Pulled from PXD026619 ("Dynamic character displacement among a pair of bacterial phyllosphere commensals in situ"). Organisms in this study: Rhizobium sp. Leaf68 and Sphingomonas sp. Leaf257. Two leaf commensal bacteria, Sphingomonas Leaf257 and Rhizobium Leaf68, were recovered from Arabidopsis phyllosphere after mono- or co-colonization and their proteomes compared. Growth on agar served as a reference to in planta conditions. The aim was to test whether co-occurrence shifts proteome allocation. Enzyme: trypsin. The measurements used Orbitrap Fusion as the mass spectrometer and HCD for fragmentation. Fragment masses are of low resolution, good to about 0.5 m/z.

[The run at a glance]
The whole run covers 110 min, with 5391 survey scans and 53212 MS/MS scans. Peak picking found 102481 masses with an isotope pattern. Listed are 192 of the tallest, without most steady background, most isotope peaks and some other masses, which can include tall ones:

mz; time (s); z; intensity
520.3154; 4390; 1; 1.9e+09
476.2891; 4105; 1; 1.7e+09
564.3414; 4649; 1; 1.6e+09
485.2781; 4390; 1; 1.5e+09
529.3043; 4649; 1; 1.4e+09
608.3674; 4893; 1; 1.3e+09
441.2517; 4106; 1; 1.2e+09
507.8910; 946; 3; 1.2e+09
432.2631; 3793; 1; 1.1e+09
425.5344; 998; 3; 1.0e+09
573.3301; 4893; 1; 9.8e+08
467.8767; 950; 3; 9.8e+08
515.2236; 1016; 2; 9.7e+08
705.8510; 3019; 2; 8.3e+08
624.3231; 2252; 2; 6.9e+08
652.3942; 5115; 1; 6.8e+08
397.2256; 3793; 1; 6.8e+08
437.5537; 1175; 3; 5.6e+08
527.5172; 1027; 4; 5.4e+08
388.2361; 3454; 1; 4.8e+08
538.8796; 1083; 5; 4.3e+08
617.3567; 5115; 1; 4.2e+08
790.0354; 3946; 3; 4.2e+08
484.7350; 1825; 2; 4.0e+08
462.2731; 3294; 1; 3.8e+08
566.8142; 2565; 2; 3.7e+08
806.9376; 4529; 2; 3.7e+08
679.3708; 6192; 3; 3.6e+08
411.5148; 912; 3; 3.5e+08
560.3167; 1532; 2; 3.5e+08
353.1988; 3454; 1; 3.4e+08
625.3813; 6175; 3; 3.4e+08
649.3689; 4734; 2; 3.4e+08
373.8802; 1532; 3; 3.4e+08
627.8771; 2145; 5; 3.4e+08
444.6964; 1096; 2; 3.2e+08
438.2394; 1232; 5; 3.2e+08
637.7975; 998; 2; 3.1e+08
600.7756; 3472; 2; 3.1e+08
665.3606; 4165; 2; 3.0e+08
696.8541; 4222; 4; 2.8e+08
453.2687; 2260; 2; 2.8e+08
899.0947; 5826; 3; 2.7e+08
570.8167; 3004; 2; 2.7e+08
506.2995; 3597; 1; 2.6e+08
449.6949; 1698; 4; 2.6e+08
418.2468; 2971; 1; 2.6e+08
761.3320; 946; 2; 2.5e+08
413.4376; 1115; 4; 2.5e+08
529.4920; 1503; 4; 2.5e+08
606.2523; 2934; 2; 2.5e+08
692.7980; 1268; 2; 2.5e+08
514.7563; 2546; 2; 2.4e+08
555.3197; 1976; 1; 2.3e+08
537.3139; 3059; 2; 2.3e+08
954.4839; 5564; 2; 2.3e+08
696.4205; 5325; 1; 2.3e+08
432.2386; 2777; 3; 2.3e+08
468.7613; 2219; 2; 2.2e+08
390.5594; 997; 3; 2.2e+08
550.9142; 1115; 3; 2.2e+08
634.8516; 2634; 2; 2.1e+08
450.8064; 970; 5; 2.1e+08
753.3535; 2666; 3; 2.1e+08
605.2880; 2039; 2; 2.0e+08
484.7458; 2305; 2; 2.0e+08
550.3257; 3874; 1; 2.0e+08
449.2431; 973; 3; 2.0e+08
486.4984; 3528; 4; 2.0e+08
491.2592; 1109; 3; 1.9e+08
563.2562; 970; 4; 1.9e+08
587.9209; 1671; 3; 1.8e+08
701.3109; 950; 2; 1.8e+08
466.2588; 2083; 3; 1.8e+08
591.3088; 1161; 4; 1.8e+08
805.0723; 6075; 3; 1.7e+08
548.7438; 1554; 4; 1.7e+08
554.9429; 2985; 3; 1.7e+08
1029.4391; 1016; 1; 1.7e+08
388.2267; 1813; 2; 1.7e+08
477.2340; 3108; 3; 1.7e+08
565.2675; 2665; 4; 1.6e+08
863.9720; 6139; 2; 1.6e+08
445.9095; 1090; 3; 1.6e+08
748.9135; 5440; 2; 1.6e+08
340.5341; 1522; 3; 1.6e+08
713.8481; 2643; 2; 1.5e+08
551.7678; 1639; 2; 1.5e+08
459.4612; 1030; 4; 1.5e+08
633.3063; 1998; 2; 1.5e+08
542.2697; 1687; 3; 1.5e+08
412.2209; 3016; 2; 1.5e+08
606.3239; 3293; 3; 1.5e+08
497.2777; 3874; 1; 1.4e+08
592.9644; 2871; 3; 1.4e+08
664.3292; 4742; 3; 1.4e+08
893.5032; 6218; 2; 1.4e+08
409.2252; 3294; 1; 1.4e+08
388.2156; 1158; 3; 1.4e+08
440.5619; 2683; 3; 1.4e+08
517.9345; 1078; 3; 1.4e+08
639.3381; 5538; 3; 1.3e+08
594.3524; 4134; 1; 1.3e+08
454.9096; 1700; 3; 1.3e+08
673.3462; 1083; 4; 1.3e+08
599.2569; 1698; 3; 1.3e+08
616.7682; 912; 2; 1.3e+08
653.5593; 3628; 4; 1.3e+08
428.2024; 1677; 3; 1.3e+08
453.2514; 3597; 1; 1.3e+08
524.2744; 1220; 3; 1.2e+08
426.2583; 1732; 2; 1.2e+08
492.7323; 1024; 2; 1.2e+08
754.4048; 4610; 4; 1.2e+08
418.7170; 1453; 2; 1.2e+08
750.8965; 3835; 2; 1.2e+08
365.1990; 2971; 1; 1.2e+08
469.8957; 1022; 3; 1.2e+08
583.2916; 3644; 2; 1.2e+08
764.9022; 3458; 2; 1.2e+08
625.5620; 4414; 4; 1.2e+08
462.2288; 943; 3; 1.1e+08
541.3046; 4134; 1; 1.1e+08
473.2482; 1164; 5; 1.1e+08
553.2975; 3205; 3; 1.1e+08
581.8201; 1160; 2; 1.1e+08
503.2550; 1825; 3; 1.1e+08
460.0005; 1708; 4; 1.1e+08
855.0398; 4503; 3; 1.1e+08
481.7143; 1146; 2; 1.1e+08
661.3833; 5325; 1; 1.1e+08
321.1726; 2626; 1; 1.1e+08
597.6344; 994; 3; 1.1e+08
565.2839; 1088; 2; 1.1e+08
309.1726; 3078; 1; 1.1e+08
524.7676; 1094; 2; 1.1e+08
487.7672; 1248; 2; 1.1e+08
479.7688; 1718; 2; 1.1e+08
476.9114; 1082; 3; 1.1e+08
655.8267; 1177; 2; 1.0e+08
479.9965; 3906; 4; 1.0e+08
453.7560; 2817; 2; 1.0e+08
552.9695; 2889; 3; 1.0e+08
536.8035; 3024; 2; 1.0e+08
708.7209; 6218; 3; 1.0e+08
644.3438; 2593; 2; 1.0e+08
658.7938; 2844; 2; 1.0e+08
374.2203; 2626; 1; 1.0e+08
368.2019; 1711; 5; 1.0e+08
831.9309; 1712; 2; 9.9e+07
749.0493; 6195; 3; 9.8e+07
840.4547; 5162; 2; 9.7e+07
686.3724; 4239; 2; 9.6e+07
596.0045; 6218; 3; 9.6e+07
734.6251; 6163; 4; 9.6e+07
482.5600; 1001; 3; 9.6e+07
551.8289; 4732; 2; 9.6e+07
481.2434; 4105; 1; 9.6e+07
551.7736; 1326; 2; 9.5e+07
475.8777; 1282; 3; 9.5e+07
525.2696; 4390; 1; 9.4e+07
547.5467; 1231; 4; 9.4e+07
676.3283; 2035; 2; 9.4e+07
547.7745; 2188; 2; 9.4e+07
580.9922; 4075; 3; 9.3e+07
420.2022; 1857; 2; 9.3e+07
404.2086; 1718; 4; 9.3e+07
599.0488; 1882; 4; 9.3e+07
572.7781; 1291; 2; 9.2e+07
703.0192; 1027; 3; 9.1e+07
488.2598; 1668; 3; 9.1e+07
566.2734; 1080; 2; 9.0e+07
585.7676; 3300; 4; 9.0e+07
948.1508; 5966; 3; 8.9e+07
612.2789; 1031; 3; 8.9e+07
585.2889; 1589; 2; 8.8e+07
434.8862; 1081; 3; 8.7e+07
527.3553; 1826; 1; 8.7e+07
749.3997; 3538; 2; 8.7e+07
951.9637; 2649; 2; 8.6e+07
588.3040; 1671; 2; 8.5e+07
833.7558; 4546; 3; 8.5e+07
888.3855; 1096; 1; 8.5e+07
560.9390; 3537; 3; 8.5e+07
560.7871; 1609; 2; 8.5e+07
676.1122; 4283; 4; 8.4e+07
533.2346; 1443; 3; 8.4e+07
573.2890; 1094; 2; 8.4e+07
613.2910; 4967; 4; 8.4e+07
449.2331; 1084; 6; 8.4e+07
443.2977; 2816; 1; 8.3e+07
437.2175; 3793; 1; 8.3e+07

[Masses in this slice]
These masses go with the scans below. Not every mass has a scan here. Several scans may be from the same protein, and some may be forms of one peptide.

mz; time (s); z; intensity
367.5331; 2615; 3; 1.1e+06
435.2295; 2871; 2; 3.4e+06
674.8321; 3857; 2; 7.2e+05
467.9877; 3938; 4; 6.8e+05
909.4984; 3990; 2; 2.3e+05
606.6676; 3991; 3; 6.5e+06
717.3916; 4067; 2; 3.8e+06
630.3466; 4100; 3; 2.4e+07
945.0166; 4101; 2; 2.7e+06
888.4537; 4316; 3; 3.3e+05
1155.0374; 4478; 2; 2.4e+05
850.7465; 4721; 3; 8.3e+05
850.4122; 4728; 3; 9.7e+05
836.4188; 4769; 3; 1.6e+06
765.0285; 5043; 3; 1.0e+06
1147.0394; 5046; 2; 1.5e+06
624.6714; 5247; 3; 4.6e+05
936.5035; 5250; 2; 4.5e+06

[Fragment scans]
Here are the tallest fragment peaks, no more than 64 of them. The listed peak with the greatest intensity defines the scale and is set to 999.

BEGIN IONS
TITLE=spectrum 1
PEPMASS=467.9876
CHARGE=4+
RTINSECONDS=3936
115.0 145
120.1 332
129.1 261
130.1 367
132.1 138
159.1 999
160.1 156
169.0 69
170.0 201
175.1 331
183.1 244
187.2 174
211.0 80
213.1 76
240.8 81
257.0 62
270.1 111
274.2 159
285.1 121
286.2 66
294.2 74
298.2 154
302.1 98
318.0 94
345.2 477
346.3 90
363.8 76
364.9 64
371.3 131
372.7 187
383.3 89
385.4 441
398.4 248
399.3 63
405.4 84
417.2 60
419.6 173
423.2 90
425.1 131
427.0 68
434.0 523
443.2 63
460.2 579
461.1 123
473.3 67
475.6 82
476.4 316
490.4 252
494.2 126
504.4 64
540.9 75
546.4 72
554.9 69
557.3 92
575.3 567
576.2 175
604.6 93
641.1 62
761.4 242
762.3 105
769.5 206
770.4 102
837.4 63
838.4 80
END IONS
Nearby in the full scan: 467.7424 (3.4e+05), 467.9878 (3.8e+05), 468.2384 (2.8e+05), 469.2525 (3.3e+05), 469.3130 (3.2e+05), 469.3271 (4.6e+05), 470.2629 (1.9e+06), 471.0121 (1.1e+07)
Assigned peaks: {"y1": 175.1, "y2": 274.2, "y3": 345.2, "y4": 460.2, "y5": 575.3, "y6": 761.4, "b4": 504.4, "b7": 769.5, "b7++": 385.4, "b8++": 434.0, "b9++": 490.4, "b10++": 554.9, "y4-NH3": 443.2, "y5-H2O": 557.3, "imm F": 120.1, "imm W": 159.1, "y4 iso1": 461.1, "y5 iso1": 576.2, "y6 iso1": 762.3, "b7 iso1": 770.4}
Top candidate: FKLDHGAPIEWDDAVR (99%)

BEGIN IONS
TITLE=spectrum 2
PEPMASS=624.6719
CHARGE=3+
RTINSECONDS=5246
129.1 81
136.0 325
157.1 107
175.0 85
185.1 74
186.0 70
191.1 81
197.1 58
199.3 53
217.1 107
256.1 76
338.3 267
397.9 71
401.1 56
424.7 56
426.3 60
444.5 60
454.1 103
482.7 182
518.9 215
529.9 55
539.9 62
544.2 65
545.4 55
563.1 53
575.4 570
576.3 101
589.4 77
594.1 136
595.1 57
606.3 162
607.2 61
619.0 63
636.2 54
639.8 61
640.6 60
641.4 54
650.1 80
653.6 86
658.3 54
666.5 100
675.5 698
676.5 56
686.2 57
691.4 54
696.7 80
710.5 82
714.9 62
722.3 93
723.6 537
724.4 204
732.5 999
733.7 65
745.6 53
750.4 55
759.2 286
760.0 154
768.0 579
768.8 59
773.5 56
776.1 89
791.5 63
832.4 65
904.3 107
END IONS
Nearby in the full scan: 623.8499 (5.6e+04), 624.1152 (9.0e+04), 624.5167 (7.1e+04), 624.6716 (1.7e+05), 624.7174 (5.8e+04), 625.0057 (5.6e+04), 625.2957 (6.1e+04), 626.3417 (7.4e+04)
Assigned peaks: {"y8++": 518.9, "y9++": 575.4, "y11++": 675.5, "y12++": 732.5, "y13++": 768.0, "b3": 338.3, "y11-H2O++": 666.5, "b6-H2O": 606.3, "a2": 197.1, "b7 or y12-H2O++": 723.6, "imm Y": 136.0}
Top candidate: [Gln->pyro-Glu]-QLLANTVIENYRVERA (75%)

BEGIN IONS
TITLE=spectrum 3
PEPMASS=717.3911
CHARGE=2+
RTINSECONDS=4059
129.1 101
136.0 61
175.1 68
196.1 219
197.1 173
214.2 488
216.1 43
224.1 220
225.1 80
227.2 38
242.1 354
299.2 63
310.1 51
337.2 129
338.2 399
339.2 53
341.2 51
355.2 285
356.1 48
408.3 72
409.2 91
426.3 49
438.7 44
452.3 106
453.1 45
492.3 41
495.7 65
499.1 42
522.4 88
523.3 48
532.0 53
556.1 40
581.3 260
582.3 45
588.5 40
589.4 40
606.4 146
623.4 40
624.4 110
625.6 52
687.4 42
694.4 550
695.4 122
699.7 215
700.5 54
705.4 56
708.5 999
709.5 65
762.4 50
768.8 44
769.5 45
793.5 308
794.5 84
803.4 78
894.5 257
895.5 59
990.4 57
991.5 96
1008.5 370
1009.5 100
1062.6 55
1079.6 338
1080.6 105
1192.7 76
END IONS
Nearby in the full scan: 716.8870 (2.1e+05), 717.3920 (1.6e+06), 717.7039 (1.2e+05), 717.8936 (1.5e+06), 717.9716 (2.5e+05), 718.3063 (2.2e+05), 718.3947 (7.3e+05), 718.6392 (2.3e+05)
Assigned peaks: {"y1": 175.1, "y2": 338.2, "y3": 452.3, "y4": 581.3, "y5": 694.4, "y6": 793.5, "y7": 894.5, "y8": 1008.5, "y9": 1079.6, "y10": 1192.7, "b2": 242.1, "b3": 355.2, "b4": 426.3, "y8-H2O": 990.4, "y8-NH3": 991.5, "y9-NH3": 1062.6, "b2-H2O": 224.1, "b3-H2O": 337.2, "b4-H2O": 408.3, "b4-NH3": 409.2, "b5-H2O": 522.4, "b6-H2O": 623.4, "b6-NH3": 624.4, "a2": 214.2, "prec-H2O++": 708.5, "imm Y": 136.0, "b3 iso1": 356.1, "y3 iso1": 453.1, "y4 iso1": 582.3, "y5 iso1": 695.4, "y6 iso1": 794.5, "y7 iso1": 895.5, "y8 iso1": 1009.5, "y9 iso1": 1080.6}
Top candidate: QLLANTVIENYR (99%)

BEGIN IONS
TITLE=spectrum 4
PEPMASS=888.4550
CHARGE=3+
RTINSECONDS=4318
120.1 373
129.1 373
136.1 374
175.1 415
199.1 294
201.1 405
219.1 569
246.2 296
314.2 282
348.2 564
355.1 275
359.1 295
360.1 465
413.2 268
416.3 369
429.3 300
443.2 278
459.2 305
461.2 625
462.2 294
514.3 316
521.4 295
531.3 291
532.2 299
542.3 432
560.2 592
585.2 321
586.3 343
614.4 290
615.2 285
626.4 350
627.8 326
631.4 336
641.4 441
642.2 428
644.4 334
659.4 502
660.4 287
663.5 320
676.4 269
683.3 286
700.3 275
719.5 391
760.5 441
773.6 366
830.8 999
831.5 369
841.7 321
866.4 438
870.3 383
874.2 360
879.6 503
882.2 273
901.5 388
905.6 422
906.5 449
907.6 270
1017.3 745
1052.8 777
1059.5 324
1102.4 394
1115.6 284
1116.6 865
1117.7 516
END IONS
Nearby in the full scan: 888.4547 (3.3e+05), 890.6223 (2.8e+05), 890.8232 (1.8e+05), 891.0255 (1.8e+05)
Assigned peaks: {"y1": 175.1, "y3": 416.3, "y4": 531.3, "y5": 644.4, "y6": 773.6, "y7": 901.5, "y9": 1059.5, "y11++": 676.4, "y13++": 760.5, "y17+++": 659.4, "y18++": 1017.3, "y19++": 1052.8, "y20++": 1102.4, "b2": 219.1, "b3": 348.2, "b4": 461.2, "b6": 631.4, "b17++": 882.2, "b23+++": 830.8, "b2-H2O": 201.1, "b4-H2O": 443.2, "b5-H2O": 542.3, "b21-H2O++": 1115.6, "a5": 532.2, "imm F": 120.1, "imm Y": 136.1}
Top candidate: FAELVAGGHVYPAYESAQELDLKR (99%)

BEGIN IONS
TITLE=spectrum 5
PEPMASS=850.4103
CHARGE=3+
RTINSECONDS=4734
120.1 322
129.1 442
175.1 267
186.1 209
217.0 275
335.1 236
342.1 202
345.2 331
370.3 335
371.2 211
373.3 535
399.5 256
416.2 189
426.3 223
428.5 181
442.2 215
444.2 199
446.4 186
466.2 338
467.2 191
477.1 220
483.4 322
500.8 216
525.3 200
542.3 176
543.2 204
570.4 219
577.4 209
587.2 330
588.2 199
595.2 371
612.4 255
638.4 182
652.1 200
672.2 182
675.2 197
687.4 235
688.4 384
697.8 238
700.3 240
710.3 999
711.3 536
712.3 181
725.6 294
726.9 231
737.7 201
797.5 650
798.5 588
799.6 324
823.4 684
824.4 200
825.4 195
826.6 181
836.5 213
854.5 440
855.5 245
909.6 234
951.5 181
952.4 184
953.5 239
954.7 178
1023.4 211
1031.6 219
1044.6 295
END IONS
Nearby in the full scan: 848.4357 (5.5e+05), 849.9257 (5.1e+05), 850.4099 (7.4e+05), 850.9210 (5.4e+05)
Assigned peaks: {"y1": 175.1, "y2": 335.1, "y3": 466.2, "y4": 595.2, "y5": 710.3, "y6": 823.4, "y7": 951.5, "b2": 129.1, "b4": 370.3, "b5": 483.4, "b6": 612.4, "b7": 725.6, "b8": 854.5, "b9": 953.5, "b11++": 570.4, "b8-H2O": 836.5, "y5 iso1": 711.3, "y6 iso1": 824.4, "b8 iso1": 855.5, "b9 iso1": 954.7}
Top candidate: AGKLIELEVADATTDAQIDEMC[Carbamidomethyl]R (99%)

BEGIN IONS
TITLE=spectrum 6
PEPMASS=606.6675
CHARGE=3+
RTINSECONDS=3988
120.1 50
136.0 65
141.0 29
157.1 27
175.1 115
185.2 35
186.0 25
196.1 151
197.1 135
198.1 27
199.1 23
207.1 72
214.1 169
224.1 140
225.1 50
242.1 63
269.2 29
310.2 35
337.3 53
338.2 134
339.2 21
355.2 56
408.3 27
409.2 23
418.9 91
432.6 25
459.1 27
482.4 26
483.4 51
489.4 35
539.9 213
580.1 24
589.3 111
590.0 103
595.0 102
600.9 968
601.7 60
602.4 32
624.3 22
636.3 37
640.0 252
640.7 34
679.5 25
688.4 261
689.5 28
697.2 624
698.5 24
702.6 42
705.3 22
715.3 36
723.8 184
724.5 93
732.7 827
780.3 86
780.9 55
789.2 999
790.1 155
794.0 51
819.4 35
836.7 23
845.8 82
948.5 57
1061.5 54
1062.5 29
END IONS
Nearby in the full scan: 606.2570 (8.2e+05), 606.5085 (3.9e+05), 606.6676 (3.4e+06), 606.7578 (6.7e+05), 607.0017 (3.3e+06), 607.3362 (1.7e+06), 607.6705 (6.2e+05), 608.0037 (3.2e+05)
Relative to scan 3, this peptide measures about 384.21 Da heavier. Shared peaks include scan 3's b2, b3 and y1.
Assigned peaks: {"y1": 175.1, "y9++": 589.3, "y10++": 640.0, "y11++": 697.2, "y12++": 732.7, "y13++": 789.2, "y14++": 845.8, "b2": 242.1, "b3": 355.2, "y1-H2O": 157.1, "y5-NH3": 705.3, "y6-NH3": 819.4, "b2-H2O": 224.1, "b3-NH3": 338.2, "b4-H2O": 408.3, "b6-NH3": 624.3, "a2": 214.1, "y8++ or b10-H2O++": 539.9, "y12-NH3++ or y12-H2O++": 723.8, "prec-H2O+++": 600.9, "imm Y": 136.0}
Top candidate: QLLANTVIENYRVER (99%)

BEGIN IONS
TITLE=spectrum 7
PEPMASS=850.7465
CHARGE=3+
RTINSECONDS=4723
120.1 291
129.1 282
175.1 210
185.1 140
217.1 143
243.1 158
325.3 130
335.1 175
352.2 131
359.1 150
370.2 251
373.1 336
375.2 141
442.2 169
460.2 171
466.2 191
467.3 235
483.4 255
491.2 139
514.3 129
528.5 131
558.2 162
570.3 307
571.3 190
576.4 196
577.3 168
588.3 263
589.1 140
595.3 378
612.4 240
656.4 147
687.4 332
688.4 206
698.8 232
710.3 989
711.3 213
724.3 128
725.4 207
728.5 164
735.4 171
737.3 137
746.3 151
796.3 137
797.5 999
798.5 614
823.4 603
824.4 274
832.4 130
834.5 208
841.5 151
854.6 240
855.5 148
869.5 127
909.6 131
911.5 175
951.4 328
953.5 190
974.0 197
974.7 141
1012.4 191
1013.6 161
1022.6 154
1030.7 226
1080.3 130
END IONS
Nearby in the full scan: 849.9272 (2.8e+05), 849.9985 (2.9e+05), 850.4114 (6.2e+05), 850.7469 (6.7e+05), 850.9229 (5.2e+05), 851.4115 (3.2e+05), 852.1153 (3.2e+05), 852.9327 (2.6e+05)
Assigned peaks: {"y1": 175.1, "y2": 335.1, "y3": 466.2, "y4": 595.3, "y5": 710.3, "y6": 823.4, "y7": 951.4, "y8": 1022.6, "b2": 129.1, "b4": 370.2, "b5": 483.4, "b6": 612.4, "b7": 725.4, "b8": 854.6, "b9": 953.5, "b11++": 570.3, "b13++": 656.4, "b18-H2O++": 911.5, "y5 iso1": 711.3, "y6 iso1": 824.4, "b8 iso1": 855.5}
Top candidate: AGKLIELEVADATTDAQIDEMC[Carbamidomethyl]R as its M+1 isotope (99%)

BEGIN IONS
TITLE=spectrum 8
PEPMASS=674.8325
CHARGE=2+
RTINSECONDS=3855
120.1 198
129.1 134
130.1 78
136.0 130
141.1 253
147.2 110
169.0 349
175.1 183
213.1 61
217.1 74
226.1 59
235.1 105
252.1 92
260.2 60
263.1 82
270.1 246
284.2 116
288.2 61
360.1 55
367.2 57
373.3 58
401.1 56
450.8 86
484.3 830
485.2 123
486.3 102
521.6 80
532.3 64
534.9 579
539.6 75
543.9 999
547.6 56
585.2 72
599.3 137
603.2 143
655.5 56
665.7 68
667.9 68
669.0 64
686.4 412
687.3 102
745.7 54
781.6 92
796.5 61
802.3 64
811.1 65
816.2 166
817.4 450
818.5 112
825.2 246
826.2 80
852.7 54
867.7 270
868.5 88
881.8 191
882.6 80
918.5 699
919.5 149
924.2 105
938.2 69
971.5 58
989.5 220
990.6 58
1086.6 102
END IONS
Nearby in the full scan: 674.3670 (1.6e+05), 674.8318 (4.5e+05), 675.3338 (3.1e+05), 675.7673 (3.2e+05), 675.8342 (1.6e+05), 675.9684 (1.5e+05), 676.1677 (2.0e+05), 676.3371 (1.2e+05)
Assigned peaks: {"y1": 175.1, "y2": 288.2, "y4": 484.3, "y5": 599.3, "y6": 686.4, "y7": 817.4, "y8": 918.5, "y9": 989.5, "y10": 1086.6, "y10++": 543.9, "b2": 263.1, "b3": 360.1, "b5": 532.3, "y8-H2O++": 450.8, "y9-H2O": 971.5, "y10-H2O++": 534.9, "a2": 235.1, "y4 iso1": 485.2, "y6 iso1": 687.3, "y7 iso1": 818.5, "y8 iso1": 919.5, "y9 iso1": 990.6}
Top candidate: FDPATMSDPVIR (99%)

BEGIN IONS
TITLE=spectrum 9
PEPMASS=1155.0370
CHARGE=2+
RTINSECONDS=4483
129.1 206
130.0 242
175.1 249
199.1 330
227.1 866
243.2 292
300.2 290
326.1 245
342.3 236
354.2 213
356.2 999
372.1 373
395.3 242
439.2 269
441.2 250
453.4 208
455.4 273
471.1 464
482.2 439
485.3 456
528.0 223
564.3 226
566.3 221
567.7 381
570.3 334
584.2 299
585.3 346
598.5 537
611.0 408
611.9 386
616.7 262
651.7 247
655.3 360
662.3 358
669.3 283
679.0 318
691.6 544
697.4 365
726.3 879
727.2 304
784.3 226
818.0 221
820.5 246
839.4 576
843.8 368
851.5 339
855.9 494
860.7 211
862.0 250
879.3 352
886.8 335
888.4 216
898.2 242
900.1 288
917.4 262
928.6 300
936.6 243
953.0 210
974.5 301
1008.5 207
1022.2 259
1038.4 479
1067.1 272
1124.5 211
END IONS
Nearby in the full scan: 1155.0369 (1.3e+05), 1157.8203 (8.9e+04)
Assigned peaks: {"y1": 175.1, "y3": 482.2, "y5": 726.3, "y6": 839.4, "y8": 1038.4, "b2": 227.1, "b3": 356.2, "b5": 598.5, "b6": 697.4, "b9-H2O": 936.6, "a2": 199.1, "a6 or y11-H2O++": 669.3, "y5 iso1": 727.2}
Top candidate: LIELEVADATTDAQIDEM[Oxidation]C[Carbamidomethyl]R (99%)

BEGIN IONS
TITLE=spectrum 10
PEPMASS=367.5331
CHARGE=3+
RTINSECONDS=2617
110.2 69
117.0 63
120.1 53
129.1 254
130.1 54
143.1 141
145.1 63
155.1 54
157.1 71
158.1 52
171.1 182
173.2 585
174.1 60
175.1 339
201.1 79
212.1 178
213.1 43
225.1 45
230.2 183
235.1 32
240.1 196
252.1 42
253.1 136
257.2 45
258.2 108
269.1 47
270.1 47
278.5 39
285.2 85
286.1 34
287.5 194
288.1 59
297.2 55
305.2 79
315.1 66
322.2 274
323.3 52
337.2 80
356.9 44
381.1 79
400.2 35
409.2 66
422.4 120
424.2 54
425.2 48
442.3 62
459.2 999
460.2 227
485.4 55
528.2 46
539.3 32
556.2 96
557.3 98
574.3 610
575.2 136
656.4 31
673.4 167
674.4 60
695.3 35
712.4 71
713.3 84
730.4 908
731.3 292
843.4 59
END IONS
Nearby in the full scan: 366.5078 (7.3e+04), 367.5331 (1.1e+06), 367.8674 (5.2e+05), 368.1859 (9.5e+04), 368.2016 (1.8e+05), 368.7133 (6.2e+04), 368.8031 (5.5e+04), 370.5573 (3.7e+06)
Assigned peaks: {"y1": 175.1, "y2": 322.2, "y3": 459.2, "y4": 574.3, "y5": 673.4, "y5++": 337.2, "y6": 730.4, "y7": 843.4, "y7++": 422.4, "b2": 171.1, "b3": 258.2, "y1-H2O": 157.1, "y3-NH3": 442.3, "y4-H2O": 556.2, "y4-NH3": 557.3, "y6-H2O": 712.4, "y6-NH3": 713.3, "b3-H2O": 240.1, "a2": 143.1, "a3 or y3++": 230.2, "imm H": 110.2, "imm F": 120.1, "y3 iso1": 460.2, "y4 iso1": 575.2, "y5 iso1": 674.4, "y6 iso1": 731.3}
Top candidate: LGSLGVDHFR (99%)

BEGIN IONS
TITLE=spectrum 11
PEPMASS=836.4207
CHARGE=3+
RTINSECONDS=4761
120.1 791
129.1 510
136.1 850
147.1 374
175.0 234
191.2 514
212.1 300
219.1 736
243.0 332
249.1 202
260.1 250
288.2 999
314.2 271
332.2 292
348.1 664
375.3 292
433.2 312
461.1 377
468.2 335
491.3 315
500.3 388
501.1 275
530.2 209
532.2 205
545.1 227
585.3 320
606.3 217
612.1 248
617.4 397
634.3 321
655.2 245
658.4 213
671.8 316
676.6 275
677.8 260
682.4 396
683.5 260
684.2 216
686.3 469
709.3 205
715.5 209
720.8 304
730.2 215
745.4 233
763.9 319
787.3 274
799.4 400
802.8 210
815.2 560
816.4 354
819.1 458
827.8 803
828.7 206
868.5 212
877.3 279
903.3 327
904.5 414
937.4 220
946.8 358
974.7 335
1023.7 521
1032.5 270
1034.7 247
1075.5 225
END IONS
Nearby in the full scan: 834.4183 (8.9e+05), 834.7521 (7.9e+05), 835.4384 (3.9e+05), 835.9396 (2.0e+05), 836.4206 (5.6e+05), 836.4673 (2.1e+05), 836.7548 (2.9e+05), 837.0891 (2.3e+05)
Relative to scan 4, this peptide measures about 156.10 Da lighter. The peaks in common include scan 4's b2, b3 and b4. Shifted by that mass, divided by the ion's charge: that scan's y3 to 260.1 (y2 here), y4 to 375.3 (y3 here), y6 to 617.4 (y5 here), y9 to 903.3 (y8 here), y13++ to 682.4 (y12++ here).
Assigned peaks: {"y1": 147.1, "y2": 260.1, "y3": 375.3, "y5": 617.4, "y7": 816.4, "y8": 903.3, "y9": 1032.5, "y11++": 634.3, "y12++": 682.4, "y13++": 763.9, "y18++": 974.7, "y20+++": 720.8, "b2": 219.1, "b3": 348.1, "b4": 461.1, "b10++": 491.3, "b15++": 802.8, "y1-H2O": 129.1, "a2": 191.2, "y6 or b8": 745.4, "b18-NH3++ or b18-H2O++": 937.4, "imm F": 120.1, "imm Y": 136.1}
Top candidate: FAELVAGGHVYPAYESAQELDLK (99%)

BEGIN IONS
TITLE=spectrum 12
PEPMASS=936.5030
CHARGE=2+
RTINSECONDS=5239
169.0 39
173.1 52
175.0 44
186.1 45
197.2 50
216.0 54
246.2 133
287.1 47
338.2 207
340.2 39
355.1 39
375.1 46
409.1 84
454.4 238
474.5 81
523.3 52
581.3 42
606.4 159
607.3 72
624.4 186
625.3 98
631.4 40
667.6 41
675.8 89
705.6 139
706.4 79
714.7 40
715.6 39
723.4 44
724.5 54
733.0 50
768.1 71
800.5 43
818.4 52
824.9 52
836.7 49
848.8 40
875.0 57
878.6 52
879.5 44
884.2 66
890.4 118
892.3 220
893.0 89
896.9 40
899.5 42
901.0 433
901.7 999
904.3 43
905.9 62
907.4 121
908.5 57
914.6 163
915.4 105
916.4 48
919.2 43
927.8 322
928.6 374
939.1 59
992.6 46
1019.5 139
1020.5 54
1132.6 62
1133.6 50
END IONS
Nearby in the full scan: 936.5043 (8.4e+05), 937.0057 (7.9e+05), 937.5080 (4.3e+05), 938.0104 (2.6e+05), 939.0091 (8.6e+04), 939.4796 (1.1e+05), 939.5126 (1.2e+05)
Assigned peaks: {"y2": 246.2, "y3": 375.1, "y4": 474.5, "y7": 907.4, "y11++": 675.8, "b3": 338.2, "b4": 409.1, "b5": 523.3, "b6": 624.4, "b7": 723.4, "b15++": 892.3, "y7-NH3": 890.4, "y8-NH3": 1019.5, "y9-NH3": 1132.6, "b6-H2O": 606.4, "b7-H2O": 705.6, "b8-H2O": 818.4, "a2": 197.2, "prec-H2O++": 927.8, "b6 iso1": 625.3, "y7 iso1": 908.5, "y8-NH3 iso1": 1020.5, "y9-NH3 iso1": 1133.6}
Top candidate: [Gln->pyro-Glu]-QLLANTVIENYRVERA (99%)

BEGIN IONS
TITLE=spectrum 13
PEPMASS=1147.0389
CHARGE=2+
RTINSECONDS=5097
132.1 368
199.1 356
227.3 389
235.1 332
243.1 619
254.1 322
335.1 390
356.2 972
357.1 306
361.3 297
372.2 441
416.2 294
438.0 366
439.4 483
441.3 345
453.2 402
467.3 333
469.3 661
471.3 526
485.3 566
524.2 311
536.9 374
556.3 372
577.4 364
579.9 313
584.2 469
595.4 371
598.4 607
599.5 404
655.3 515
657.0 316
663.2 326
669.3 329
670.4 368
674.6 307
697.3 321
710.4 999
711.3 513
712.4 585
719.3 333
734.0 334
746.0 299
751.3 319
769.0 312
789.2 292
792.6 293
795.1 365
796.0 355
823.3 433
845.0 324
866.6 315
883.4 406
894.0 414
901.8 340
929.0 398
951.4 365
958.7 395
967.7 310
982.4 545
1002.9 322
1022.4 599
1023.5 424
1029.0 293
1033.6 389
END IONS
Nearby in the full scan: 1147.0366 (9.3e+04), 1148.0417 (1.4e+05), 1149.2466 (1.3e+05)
Against scan 9, the neutral mass is about 16.00 Da lighter. Recurring here: that scan's b2, b3, b5 and b6. Moved by the same mass: scan 9's y5 to 710.4, y6 to 823.3, y8 to 1022.4.
Assigned peaks: {"y2": 335.1, "y4": 595.4, "y5": 710.4, "y6": 823.3, "y7": 951.4, "y8": 1022.4, "y11++": 670.4, "b2": 227.3, "b3": 356.2, "b4": 469.3, "b5": 598.4, "b6": 697.3, "b8": 883.4, "b3 iso1": 357.1, "y5 iso1": 711.3, "y8 iso1": 1023.5}
Top candidate: LIELEVADATTDAQIDEMC[Carbamidomethyl]R (99%)

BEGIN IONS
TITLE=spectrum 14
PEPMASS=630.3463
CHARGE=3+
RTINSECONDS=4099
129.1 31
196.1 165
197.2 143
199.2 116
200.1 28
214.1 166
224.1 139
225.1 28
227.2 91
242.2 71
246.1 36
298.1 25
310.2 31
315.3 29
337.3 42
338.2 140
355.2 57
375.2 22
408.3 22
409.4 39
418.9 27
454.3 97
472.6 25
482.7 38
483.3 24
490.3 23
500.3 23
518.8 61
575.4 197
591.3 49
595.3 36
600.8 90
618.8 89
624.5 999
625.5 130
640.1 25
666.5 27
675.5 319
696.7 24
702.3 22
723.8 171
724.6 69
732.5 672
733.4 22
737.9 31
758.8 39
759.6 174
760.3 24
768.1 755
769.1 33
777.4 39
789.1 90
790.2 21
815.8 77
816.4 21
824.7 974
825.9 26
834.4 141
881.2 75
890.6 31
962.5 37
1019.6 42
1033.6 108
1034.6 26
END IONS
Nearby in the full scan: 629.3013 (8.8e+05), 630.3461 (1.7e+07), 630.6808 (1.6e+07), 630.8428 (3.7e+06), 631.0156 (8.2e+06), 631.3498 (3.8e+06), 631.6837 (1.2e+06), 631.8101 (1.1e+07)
Against scan 12, this peptide measures about 17.03 Da heavier. Shared peaks include scan 12's y2, y3 and y11++. Moved by the same mass: scan 12's b3 to 355.2.
Assigned peaks: {"y2": 246.1, "y3": 375.2, "y7++": 454.3, "y8++": 518.8, "y9++": 575.4, "y11++": 675.5, "y12++": 732.5, "y13++": 768.1, "y14++": 824.7, "y15++": 881.2, "b2": 242.2, "b3": 355.2, "b15+++": 600.8, "b2-H2O": 224.1, "b3-H2O": 337.3, "b3-NH3": 338.2, "b4-H2O": 408.3, "a2": 214.1, "prec-H2O+++": 624.5}
Top candidate: QLLANTVIENYRVERA (99%)

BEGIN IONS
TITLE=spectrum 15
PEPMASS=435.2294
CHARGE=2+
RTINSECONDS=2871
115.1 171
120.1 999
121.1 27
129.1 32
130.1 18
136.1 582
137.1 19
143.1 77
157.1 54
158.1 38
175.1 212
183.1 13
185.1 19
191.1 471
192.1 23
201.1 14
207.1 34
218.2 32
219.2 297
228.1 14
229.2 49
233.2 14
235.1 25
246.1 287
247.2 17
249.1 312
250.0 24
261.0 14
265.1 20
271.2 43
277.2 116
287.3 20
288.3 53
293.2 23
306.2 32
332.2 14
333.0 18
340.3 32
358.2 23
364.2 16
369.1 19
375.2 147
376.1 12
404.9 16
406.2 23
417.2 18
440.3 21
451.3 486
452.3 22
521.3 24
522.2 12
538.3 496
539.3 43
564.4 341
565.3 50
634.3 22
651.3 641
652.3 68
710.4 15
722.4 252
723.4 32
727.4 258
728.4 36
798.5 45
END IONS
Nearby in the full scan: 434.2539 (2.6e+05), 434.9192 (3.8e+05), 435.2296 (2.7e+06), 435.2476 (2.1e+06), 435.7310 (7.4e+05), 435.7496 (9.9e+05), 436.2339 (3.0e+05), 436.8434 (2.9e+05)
Assigned peaks: {"y1": 175.1, "y2": 246.1, "y3": 375.2, "y4": 538.3, "y5": 651.3, "y6": 722.4, "b2": 219.2, "y1-H2O": 157.1, "y2-NH3": 229.2, "y3-NH3": 358.2, "y4-NH3": 521.3, "y5-NH3": 634.3, "a2": 191.1, "imm Y": 136.1, "y3 iso1": 376.1, "y4 iso1": 539.3, "y5 iso1": 652.3, "y6 iso1": 723.4}
Top candidate: FALYEAR (95%)

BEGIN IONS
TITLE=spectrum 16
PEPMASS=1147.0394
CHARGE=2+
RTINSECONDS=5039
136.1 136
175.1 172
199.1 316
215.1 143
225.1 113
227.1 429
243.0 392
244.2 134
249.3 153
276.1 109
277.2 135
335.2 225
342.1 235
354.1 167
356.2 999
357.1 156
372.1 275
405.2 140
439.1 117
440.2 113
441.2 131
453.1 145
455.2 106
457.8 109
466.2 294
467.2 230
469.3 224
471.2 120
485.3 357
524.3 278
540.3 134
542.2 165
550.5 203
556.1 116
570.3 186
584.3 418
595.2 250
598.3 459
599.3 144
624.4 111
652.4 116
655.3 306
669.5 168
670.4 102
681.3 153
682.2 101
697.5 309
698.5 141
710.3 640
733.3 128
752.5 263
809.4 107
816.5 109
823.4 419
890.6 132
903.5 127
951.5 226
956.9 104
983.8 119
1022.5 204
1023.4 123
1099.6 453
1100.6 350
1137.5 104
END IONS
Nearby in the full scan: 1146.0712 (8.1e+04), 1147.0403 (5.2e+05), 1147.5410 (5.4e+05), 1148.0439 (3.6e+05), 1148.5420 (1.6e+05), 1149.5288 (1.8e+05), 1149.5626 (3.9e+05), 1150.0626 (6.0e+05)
The same precursor as scan 13. Shared peaks include that scan's b5, b6, y2, y4, y5, y6, y7 and y8.
Assigned peaks: {"y1": 175.1, "y2": 335.2, "y3": 466.2, "y4": 595.2, "y5": 710.3, "y6": 823.4, "y7": 951.5, "y8": 1022.5, "y9": 1137.5, "b2": 227.1, "b3": 356.2, "b4": 469.3, "b5": 598.3, "b6": 697.5, "a2": 199.1, "a5": 570.3, "a6": 669.5, "b3 iso1": 357.1, "b5 iso1": 599.3, "b6 iso1": 698.5, "y8 iso1": 1023.4}
Top candidate: LIELEVADATTDAQIDEMC[Carbamidomethyl]R (99%)

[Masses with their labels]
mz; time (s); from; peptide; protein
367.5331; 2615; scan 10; LGSLGVDHFR; gltX
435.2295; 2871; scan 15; FALYEAR; a variant or close relative of gltX
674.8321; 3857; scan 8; FDPATMSDPVIR; gltX
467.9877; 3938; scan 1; FKLDHGAPIEWDDAVR; a variant or close relative of gltX
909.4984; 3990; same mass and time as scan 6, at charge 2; QLLANTVIENYRVER; purS
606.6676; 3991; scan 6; QLLANTVIENYRVER; purS
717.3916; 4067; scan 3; QLLANTVIENYR; purS
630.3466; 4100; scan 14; QLLANTVIENYRVERA; purS
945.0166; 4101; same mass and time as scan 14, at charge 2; QLLANTVIENYRVERA; purS
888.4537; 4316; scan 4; FAELVAGGHVYPAYESAQELDLKR; gltX
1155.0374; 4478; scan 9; LIELEVADATTDAQIDEM[Oxidation]C[Carbamidomethyl]R; purS
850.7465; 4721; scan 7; AGKLIELEVADATTDAQIDEMC[Carbamidomethyl]R as its M+1 isotope; purS
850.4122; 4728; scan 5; AGKLIELEVADATTDAQIDEMC[Carbamidomethyl]R; purS
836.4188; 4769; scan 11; FAELVAGGHVYPAYESAQELDLK; gltX
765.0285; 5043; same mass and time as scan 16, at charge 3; LIELEVADATTDAQIDEMC[Carbamidomethyl]R; purS
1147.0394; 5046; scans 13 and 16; LIELEVADATTDAQIDEMC[Carbamidomethyl]R; purS
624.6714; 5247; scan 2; [Gln->pyro-Glu]-QLLANTVIENYRVERA (uncertain); purS, if the peptide is right
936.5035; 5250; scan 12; [Gln->pyro-Glu]-QLLANTVIENYRVERA; purS

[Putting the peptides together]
- Scans 1, 4, 8, 10, 11 and 15: 6 peptides of Glutamate--tRNA ligase (gltX, A0A147IWR8, Sphingomonas sanguinis) or of its close relatives.
- Scans 3, 5, 6, 7, 9, 12, 13, 14 and 16: 5 peptides of Phosphoribosylformylglycinamidine synthase subunit PurS (purS, A0A147IT07, Sphingomonas sanguinis). These scans cover residues 38-76 of its 76 residues. Scan 2 may belong here too.